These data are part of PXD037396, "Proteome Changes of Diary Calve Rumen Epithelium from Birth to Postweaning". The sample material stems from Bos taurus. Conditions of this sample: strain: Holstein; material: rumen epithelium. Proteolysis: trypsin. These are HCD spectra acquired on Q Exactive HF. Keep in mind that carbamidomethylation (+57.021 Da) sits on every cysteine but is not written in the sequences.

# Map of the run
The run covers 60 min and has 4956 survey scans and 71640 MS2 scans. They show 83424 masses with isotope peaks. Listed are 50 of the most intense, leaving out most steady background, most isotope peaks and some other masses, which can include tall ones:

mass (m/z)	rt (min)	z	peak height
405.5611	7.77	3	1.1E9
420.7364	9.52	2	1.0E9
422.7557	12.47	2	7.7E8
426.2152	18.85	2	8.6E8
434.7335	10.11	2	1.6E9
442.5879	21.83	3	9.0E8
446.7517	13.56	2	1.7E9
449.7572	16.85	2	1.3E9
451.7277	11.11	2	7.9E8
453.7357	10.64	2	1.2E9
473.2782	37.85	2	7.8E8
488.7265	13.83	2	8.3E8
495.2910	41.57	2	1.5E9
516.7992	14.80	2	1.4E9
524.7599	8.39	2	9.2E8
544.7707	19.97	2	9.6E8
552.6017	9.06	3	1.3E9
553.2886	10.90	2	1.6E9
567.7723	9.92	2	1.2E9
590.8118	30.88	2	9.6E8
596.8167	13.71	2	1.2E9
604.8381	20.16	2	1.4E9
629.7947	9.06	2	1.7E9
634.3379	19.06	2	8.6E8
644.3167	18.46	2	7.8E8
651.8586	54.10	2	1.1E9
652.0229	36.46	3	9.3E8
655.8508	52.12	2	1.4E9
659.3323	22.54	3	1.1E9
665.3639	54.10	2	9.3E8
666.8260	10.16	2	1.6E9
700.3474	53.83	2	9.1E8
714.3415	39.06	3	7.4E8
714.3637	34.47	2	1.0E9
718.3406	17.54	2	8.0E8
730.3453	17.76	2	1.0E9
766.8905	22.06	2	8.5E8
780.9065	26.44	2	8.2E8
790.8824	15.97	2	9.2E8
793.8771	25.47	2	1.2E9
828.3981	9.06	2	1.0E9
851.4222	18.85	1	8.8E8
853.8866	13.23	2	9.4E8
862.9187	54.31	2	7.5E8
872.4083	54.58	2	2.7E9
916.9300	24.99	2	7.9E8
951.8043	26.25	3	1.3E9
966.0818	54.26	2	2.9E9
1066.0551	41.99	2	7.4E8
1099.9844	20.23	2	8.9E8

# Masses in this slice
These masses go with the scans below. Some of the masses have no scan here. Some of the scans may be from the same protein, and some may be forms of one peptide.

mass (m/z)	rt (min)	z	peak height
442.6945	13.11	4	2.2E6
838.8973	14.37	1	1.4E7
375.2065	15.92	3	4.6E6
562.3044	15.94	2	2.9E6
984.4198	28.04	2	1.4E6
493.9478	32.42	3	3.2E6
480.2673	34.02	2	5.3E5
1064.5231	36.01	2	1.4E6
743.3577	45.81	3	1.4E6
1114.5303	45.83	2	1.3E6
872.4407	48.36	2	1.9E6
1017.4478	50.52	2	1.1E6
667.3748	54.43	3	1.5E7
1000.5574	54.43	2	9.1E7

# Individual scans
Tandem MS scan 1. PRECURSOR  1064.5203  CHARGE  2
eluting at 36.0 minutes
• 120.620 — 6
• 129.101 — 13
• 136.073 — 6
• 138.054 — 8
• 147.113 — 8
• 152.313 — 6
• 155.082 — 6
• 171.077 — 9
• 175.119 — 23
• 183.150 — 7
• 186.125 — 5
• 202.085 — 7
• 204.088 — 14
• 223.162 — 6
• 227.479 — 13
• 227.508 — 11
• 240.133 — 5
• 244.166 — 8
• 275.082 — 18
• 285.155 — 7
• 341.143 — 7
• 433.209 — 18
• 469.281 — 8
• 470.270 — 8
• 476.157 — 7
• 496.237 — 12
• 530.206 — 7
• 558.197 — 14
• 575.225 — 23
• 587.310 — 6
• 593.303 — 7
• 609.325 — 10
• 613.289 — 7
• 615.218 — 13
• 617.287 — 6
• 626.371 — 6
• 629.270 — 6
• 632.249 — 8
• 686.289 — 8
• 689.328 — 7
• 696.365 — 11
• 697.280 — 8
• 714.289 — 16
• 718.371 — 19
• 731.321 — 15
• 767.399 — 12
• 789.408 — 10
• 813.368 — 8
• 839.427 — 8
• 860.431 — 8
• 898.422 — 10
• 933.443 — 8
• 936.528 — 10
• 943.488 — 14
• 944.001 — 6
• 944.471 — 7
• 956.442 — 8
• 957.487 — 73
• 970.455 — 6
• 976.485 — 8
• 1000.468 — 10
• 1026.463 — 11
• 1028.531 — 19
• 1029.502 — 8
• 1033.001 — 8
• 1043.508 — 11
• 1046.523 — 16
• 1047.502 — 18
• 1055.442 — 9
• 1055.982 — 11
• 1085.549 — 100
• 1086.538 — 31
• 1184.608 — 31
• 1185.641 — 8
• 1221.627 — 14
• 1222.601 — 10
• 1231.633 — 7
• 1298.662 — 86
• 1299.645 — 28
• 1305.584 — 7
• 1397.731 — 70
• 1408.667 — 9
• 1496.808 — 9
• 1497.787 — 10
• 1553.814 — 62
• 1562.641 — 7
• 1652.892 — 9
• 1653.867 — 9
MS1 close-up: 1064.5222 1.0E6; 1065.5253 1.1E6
Proposed sequence: SNCNVGVVNVGAPAAGMNAAVR
Confidence: firm, 98%
Fragment ions:
y1 +R	175.119
y7	718.371
y8 +A	789.408
y9 +A	860.431
y10 +P	957.487
y11 +A	1028.531
y12 +G	1085.549
y13 +V	1184.608
y14 +N	1298.662
y15 +V	1397.731
y16 +V	1496.808
y17 +G	1553.814
y18 +V	1652.892
b2 +SN	202.085
b4 +CN	476.157
b5 +V	575.225
b6 +G	632.249
b7 +V	731.321
b10 +VNV	1043.508
b5-NH3	558.197
b6-NH3	615.218
b7-NH3	714.289
b8-NH3	813.368
b10-NH3	1026.463
APA internal	240.133
NC internal	275.082

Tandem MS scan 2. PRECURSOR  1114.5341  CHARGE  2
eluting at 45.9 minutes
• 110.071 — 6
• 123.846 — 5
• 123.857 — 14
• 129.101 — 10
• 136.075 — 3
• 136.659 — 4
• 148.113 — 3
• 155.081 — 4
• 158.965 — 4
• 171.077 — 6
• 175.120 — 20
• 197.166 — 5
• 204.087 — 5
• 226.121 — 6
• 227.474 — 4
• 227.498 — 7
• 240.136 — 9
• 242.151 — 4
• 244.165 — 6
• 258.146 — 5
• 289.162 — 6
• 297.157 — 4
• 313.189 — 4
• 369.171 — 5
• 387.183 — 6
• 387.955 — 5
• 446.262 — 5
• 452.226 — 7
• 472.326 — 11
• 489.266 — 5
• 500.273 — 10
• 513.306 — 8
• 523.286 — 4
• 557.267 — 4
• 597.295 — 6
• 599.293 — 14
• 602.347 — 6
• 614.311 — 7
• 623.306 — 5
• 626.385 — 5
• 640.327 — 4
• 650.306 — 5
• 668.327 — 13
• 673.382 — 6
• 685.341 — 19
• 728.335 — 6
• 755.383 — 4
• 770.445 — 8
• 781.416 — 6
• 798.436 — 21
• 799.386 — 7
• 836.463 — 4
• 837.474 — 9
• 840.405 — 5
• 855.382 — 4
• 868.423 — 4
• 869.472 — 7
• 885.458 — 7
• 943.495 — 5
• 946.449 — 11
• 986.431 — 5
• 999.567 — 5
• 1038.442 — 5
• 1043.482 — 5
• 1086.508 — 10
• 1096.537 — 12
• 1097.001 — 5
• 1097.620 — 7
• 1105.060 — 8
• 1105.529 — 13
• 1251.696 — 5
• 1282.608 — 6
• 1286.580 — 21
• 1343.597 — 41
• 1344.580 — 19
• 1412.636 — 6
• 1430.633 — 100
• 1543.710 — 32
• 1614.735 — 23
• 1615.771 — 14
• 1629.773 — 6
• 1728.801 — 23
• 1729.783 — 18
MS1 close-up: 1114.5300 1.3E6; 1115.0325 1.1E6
Proposed sequence: KEELNAISGPNEFAEFYNR
Confidence: firm, 99%
Fragment ions:
y1 +R	175.120
y2 +N	289.162
y3 +Y	452.226
y4 +F	599.293
y5 +E	728.335
y6 +A	799.386
y7 +F	946.449
y10 +PNE	1286.580
y11 +G	1343.597
y12 +S	1430.633
y13 +I	1543.710
y14 +A	1614.735
y15 +N	1728.801
b2 +KE	258.146
b3 +E	387.183
b4 +L	500.273
b5 +N	614.311
b6 +A	685.341
b7 +I	798.436
b8 +S	885.458
b12	1282.608
b15 +FAE	1629.773
y12-H2O	1412.636
b2-H2O	240.136
b3-H2O	369.171
b5-NH3	597.295
b6-NH3	668.327
b7-NH3	781.416
a7	770.445
parent-H2O²⁺	1105.529
GP internal	155.081
immonium Y	136.075

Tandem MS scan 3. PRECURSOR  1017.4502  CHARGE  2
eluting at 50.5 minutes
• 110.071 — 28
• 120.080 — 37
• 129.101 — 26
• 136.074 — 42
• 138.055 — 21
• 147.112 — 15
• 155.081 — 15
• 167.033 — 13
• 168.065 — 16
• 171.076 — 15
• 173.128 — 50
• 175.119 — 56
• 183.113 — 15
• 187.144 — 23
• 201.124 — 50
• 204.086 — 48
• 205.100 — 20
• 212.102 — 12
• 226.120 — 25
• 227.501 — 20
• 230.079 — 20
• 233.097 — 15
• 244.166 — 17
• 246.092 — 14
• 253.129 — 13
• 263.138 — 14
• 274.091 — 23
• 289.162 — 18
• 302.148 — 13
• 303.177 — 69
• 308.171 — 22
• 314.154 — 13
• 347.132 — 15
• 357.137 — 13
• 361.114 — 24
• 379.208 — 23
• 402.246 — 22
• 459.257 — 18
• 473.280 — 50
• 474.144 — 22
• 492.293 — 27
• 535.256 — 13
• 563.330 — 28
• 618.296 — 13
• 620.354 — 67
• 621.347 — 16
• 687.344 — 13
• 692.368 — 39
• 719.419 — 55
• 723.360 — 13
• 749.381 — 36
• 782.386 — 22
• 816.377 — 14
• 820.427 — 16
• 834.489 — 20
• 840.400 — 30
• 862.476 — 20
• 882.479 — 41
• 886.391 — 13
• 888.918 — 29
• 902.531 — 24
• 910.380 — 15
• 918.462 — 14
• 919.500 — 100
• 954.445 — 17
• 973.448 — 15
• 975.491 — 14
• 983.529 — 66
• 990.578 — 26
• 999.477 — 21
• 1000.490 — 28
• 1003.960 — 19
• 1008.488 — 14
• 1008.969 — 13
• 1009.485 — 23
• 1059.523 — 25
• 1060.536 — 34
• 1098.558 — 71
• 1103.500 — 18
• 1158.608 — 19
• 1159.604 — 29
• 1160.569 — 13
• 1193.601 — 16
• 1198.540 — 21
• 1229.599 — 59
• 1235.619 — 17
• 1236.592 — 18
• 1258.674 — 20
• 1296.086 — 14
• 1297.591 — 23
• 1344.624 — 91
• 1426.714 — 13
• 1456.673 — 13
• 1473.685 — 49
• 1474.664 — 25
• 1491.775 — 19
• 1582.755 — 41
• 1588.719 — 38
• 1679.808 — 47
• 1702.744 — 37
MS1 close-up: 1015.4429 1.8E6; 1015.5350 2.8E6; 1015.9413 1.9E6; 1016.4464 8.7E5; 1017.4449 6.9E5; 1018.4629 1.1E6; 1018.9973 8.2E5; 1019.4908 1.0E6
Proposed sequence: VTMNDEDMDTYVFAVGAR
Confidence: firm, 99%
Fragment ions:
y1 +R	175.119
y3 +GA	303.177
y4 +V	402.246
y5 +A	473.280
y6 +F	620.354
y7 +V	719.419
y8 +Y	882.479
y9 +T	983.529
y10 +D	1098.558
y11 +M	1229.599
y12 +D	1344.624
y15 +NDE	1702.744
b2 +VT	201.124
b2-H2O	183.113
b3-H2O	314.154
a2	173.128
NDED internal	474.144
immonium F	120.080
immonium Y	136.074

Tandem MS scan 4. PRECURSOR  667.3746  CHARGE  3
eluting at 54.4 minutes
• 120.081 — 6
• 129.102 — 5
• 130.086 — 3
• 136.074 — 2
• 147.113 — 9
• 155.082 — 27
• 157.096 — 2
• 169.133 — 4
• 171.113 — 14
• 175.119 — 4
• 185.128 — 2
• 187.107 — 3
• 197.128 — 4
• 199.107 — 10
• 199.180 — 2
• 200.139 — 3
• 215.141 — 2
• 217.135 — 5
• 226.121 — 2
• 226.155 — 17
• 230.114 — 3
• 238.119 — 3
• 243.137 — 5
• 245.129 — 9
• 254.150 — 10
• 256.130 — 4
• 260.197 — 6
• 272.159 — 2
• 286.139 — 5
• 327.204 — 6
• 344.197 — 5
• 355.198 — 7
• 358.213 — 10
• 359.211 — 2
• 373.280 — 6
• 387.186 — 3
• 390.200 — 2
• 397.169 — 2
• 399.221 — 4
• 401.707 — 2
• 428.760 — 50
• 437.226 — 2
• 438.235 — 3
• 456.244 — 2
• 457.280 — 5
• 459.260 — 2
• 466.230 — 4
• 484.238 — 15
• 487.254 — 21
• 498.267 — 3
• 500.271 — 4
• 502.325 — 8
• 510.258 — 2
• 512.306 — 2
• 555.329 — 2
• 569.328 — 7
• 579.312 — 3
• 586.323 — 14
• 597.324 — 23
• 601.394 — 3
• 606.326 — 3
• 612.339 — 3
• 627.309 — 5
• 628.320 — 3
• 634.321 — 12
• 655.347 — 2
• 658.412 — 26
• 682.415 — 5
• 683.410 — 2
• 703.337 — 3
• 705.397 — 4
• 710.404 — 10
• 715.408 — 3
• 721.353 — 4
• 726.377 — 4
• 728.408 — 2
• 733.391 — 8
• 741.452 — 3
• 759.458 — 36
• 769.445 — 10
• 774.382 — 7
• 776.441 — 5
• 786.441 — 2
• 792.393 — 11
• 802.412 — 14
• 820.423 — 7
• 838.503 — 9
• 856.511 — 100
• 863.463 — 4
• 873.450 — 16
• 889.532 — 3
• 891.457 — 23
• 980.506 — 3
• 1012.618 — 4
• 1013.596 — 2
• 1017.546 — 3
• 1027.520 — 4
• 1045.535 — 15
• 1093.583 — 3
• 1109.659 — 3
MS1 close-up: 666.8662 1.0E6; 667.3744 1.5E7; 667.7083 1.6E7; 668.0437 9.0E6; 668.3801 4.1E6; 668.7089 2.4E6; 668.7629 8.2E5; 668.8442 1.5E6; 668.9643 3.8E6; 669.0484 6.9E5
Proposed sequence: VPFLEFSAPGVPTGVELLK
Confidence: firm, 99%
Fragment ions:
y1 +K	147.113
y2 +L	260.197
y3 +L	373.280
y4 +E	502.325
y5 +V	601.394
y6 +G	658.412
y7 +T	759.458
y8 +P	856.511
y8²⁺	428.760
y11 +PGV	1109.659
y11²⁺	555.329
b2 +VP	197.128
b3 +F	344.197
b4 +L	457.280
b5 +E	586.323
b6 +F	733.391
b7 +S	820.423
b8 +A	891.457
b10 +PG	1045.535
y1-H2O	129.102
y1-NH3	130.086
y7-H2O	741.452
y8-H2O	838.503
b7-H2O	802.412
b8-H2O	873.450
b10-H2O	1027.520
a2	169.133
a6	705.397
a8	863.463
a10	1017.546
PG internal	155.082
GV internal	157.096
PT-CO internal	171.113
PT internal	199.107
PF-CO internal	217.135
SAP-H2O internal	238.119
PF internal	245.129
PGV internal	254.150
SAP internal	256.130
GVE internal	286.139
GVPT internal	355.198
PFL internal	358.213
TGVE internal	387.186
FLE internal	390.200
GVEL internal	399.221
PTGVE internal	484.238
PFLE internal	487.254
PTGVEL internal	597.324
PFLEF internal	634.321
PFLEFS internal	721.353
immonium F	120.081

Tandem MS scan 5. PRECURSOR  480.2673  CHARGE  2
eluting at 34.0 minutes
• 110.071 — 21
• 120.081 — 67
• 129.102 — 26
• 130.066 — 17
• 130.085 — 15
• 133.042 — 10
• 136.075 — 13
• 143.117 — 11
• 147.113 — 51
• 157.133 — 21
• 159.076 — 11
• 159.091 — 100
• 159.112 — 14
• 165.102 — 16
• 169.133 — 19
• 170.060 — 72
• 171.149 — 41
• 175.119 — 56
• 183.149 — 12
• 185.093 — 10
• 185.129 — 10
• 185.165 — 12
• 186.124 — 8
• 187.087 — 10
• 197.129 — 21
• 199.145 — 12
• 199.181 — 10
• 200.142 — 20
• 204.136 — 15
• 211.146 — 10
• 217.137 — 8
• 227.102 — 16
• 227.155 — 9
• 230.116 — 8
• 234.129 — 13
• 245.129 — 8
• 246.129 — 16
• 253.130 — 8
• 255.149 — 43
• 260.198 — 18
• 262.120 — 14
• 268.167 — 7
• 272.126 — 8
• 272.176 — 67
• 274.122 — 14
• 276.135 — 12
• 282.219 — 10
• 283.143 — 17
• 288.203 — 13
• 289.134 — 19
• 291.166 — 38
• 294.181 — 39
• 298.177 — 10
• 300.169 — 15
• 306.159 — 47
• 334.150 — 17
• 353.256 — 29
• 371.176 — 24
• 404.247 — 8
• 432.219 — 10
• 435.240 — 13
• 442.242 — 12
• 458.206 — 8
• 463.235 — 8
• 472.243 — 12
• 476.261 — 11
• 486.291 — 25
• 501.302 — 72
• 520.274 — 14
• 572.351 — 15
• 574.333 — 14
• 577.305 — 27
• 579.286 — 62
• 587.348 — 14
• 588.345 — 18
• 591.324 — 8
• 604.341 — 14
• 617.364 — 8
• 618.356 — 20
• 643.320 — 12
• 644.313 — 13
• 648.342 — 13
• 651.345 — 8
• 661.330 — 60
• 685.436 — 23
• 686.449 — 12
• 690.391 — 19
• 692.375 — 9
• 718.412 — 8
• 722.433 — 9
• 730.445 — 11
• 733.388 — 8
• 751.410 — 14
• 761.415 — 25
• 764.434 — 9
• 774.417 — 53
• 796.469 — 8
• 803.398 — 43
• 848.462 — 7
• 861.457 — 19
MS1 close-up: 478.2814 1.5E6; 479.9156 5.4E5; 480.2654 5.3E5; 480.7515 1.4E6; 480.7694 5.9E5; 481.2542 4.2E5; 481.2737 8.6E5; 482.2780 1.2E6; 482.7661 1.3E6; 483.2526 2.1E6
Proposed sequence: KGLCLSPGK
Confidence: good, 90%
Fragment ions:
y1 +K	147.113
y2 +G	204.136
y5 +LSP	501.302
y6 +C	661.330
y7 +L	774.417
b2 +KG	186.124
y1-H2O	129.102
y1-NH3	130.085
y6-H2O	643.320
y6-NH3	644.313
immonium C(cam)	133.042

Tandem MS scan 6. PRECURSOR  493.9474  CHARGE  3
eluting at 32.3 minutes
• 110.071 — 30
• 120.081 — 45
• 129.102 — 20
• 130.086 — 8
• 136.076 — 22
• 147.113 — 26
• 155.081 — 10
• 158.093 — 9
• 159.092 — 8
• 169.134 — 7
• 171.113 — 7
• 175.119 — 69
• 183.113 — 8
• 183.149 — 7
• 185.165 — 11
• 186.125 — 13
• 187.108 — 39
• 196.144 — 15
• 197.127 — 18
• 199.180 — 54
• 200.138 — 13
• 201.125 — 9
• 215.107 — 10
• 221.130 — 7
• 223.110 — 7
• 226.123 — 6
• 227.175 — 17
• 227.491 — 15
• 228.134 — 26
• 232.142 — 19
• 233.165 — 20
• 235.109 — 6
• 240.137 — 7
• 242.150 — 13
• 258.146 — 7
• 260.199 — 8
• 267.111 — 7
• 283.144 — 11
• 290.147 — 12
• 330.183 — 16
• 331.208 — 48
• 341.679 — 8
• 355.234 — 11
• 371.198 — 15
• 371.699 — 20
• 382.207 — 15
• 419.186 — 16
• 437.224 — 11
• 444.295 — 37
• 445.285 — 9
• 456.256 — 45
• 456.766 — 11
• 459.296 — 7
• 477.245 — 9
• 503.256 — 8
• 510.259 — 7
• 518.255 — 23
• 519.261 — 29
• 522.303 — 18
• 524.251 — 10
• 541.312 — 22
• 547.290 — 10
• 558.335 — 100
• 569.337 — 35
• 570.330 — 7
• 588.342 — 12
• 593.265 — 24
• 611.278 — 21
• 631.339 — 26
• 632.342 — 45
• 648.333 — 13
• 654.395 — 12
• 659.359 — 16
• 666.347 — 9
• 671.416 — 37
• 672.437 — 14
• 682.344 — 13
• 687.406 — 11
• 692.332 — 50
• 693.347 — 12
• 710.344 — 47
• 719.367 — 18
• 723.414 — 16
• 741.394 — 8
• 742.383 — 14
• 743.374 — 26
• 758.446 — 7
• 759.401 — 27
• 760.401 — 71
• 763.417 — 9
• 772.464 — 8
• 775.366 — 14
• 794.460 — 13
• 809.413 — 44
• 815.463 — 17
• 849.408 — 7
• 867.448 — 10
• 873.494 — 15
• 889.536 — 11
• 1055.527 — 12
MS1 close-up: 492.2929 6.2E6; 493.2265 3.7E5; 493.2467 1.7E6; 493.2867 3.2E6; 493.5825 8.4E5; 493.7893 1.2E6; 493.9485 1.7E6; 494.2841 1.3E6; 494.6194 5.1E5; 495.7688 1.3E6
Proposed sequence: AVEHSSVVINLVGR
Confidence: firm, 99%
Fragment ions:
y1 +R	175.119
y2 +G	232.142
y3 +V	331.208
y4 +L	444.295
y5 +N	558.335
y6 +I	671.416
b2 +AV	171.113
b5 +EHS	524.251
b6 +S	611.278
b7 +V	710.344
b8 +V	809.413
y1-NH3	158.093
y5-NH3	541.312
y6-NH3	654.395
b6-H2O	593.265
b7-H2O	692.332
b10-NH3²⁺	510.259
immonium H	110.071

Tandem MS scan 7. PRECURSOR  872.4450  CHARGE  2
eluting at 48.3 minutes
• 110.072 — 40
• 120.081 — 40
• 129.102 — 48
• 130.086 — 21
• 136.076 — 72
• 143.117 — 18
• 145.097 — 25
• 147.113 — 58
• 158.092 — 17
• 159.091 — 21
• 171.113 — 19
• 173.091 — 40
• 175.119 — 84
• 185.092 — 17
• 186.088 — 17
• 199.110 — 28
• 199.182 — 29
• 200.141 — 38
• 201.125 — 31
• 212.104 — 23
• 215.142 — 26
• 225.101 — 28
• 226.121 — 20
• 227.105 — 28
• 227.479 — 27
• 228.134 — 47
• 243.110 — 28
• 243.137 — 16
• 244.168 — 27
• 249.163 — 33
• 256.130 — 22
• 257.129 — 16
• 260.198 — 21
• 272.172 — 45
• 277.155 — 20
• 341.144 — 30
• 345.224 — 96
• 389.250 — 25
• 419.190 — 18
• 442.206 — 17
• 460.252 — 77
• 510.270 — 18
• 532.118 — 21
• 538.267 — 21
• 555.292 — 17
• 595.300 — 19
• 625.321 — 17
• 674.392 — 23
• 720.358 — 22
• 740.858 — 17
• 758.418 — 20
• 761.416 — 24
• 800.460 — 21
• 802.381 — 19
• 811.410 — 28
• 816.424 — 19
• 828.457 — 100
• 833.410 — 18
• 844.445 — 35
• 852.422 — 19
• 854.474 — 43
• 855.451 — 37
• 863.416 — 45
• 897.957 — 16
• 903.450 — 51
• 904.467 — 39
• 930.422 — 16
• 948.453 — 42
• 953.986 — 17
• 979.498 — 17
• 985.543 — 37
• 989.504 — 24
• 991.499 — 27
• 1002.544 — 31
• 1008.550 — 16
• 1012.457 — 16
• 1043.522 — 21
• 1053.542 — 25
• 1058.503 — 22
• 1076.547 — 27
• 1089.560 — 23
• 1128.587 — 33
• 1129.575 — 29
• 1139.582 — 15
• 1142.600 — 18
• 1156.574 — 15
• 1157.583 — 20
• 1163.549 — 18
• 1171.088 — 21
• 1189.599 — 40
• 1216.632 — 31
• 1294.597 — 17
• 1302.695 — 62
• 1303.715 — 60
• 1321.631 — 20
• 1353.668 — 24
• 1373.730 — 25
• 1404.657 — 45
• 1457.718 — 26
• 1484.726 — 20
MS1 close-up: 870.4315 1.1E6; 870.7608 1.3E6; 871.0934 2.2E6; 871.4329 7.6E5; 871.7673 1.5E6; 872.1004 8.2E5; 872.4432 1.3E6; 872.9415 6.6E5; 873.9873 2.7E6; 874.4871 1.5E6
Proposed sequence: GGQQALLQHWSDYIK
Confidence: firm, 99%
Fragment ions:
y1 +K	147.113
y2 +I	260.198
y5 +SDY	625.321
y6 +W	811.410
y7 +H	948.453
y9 +LQ	1189.599
y9²⁺	595.300
y10 +L	1302.695
y11 +A	1373.730
b3 +GGQ	243.110
b5 +QA	442.206
b6 +L	555.292
b12	1321.631
y1-H2O	129.102
y1-NH3	130.086
y8-H2O	1058.503
b3-H2O	225.101
b6-NH3	538.267
immonium H	110.072
immonium Y	136.076
immonium W	159.091

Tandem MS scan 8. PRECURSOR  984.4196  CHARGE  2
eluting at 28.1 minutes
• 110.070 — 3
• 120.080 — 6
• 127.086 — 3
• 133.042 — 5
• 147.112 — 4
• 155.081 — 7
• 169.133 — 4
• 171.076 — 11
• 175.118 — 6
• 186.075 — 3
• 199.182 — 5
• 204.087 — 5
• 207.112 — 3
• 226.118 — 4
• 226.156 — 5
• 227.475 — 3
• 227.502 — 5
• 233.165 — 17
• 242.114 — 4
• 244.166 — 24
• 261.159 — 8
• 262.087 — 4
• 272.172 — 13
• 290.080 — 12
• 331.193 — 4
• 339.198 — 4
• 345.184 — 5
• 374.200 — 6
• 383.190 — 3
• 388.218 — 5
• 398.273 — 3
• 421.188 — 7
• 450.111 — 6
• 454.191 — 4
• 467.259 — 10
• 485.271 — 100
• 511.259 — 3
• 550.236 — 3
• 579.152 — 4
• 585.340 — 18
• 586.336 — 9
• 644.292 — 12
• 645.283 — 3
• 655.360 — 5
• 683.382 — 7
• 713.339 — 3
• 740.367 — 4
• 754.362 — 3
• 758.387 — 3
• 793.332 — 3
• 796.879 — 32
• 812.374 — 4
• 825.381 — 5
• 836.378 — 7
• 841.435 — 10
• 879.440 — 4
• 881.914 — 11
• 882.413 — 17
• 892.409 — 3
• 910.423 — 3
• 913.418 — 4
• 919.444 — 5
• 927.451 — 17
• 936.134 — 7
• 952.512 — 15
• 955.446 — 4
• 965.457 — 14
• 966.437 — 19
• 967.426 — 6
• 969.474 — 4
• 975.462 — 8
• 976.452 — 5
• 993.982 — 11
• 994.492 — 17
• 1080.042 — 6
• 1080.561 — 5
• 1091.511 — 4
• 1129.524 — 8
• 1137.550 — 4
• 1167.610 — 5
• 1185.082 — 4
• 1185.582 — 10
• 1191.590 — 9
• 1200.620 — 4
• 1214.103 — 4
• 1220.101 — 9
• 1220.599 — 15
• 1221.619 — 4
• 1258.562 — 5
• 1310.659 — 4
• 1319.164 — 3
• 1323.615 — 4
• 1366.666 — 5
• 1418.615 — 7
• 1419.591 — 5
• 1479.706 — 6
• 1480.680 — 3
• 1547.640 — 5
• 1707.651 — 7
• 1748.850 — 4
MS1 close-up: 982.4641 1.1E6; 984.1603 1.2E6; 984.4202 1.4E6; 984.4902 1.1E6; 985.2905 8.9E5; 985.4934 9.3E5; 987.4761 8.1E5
Proposed sequence: FICECECQGEGIPGSPK
Confidence: firm, 99%
Fragment ions:
y1 +K	147.112
y2 +P	244.166
y3 +S	331.193
y4 +G	388.218
y5 +P	485.271
y9	841.435
y11 +CQ	1129.524
y12 +E	1258.562
y13 +C	1418.615
y14 +E	1547.640
y15 +C	1707.651
b2 +FI	261.159
b3 +C	421.188
b4 +E	550.236
y2-H2O	226.156
y5-H2O	467.259
a2	233.165
PGS internal	242.114
CEC internal	450.111
CECE internal	579.152
immonium F	120.080
immonium C(cam)	133.042

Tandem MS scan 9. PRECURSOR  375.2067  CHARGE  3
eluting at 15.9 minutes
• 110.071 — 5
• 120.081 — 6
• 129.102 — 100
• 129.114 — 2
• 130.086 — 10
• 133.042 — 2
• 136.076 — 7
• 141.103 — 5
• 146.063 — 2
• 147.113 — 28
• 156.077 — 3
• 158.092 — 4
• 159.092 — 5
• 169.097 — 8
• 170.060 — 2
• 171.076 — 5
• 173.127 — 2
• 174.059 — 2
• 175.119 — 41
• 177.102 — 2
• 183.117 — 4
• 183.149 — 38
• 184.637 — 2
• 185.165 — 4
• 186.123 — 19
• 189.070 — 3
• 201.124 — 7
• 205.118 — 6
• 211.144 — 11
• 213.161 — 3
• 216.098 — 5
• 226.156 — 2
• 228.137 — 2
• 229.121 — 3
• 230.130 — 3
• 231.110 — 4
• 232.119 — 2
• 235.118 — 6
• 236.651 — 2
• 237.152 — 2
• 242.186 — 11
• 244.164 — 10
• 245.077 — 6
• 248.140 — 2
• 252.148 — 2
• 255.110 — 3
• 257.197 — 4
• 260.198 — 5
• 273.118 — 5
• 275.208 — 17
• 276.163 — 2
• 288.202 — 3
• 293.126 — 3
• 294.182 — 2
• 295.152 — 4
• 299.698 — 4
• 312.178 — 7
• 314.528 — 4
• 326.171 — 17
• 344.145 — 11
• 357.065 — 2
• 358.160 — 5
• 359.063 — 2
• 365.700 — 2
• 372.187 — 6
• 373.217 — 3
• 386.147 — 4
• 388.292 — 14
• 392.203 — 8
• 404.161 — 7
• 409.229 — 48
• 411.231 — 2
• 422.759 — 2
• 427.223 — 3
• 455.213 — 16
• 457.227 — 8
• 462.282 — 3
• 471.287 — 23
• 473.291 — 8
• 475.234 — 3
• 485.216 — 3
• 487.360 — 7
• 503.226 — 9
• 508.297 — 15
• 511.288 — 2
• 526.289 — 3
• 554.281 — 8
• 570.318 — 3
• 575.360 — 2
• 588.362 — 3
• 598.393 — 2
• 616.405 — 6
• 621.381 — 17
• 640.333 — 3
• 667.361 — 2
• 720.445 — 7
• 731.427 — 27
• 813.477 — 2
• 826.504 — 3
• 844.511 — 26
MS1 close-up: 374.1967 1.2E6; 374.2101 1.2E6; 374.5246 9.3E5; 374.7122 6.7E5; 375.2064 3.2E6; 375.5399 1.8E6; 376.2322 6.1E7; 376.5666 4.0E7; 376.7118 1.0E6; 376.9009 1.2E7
Proposed sequence: MGSQVIVPHR
Confidence: firm, 99%
Fragment ions:
y1 +R	175.119
y2 +H	312.178
y3 +P	409.229
y3²⁺	205.118
y4 +V	508.297
y5 +I	621.381
y6 +V	720.445
b2 +MG	189.070
b4 +SQ	404.161
b5 +V	503.226
y1-NH3	158.092
y2-NH3	295.152
y3-NH3	392.203
b4-H2O	386.147
b5-H2O	485.216
a5	475.234
GSQ-H2O internal	255.110
GSQ internal	273.118
GSQV internal	372.187
immonium H	110.071
immonium R	129.114

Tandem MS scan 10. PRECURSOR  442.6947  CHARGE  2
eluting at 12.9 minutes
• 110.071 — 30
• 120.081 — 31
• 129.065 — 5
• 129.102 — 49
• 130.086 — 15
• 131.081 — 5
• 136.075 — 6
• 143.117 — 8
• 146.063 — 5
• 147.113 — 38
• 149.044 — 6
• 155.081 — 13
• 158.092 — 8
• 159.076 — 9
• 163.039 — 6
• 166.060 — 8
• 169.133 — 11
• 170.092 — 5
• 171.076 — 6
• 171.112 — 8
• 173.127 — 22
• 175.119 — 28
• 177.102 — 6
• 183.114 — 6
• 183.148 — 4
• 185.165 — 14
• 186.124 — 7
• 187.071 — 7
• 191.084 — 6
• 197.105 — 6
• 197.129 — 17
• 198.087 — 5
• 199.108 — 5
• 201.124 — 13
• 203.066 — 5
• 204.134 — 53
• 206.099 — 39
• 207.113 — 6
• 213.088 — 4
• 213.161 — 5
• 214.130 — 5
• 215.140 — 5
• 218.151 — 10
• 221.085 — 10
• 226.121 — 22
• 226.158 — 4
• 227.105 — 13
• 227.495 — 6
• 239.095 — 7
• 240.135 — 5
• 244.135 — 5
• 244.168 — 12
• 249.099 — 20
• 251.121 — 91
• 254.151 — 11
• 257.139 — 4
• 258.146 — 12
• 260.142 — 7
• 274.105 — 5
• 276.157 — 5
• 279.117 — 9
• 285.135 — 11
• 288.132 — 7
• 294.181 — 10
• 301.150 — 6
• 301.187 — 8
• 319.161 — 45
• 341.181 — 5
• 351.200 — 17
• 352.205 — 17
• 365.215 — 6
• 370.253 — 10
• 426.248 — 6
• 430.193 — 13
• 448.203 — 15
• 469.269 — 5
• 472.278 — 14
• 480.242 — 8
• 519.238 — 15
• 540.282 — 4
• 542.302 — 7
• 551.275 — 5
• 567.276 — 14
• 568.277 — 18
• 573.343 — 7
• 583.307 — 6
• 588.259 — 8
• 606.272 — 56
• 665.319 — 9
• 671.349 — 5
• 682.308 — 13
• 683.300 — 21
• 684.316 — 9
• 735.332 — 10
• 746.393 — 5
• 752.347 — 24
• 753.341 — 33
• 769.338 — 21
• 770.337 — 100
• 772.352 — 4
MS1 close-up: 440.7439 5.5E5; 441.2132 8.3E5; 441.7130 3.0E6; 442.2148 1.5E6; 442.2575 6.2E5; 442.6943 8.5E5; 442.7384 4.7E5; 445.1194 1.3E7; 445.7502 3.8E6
Proposed sequence: unassigned
Part of the spectrum fits: ISDSEGFK, charge 2, m/z 441.71; its peaks: y1 147.113, b2 201.124, y2 294.181, y3 351.200, y4 480.242, y5 567.276, y6 682.308, y7 769.338

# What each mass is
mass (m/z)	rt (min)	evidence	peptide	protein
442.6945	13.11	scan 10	unassigned	-
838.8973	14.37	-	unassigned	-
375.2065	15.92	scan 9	MGSQVIVPHR	NDUFA9
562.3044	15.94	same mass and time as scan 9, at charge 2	MGSQVIVPHR	NDUFA9
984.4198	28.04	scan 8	FICECECQGEGIPGSPK	ITGB1
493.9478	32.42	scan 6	AVEHSSVVINLVGR	NDUFA9
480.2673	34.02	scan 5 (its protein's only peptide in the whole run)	KGLCLSPGK	ZNF112 (rests on one peptide)
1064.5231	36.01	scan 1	SNCNVGVVNVGAPAAGMNAAVR	PFKP
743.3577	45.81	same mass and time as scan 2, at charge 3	KEELNAISGPNEFAEFYNR	SF3A3
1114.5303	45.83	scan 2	KEELNAISGPNEFAEFYNR	SF3A3
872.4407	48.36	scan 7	GGQQALLQHWSDYIK	CUL4A
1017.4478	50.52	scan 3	VTMNDEDMDTYVFAVGAR	CCDC47
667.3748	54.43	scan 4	VPFLEFSAPGVPTGVELLK	SULT1A1
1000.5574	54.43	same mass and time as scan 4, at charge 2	VPFLEFSAPGVPTGVELLK	SULT1A1

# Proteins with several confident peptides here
- Scans 6 and 9: 2 peptides of NADH dehydrogenase [ubiquinone] 1 alpha subcomplex subunit 9, mitochondrial (NDUFA9, P34943). These scans cover residues 76-85 and 119-132 of its 380 residues.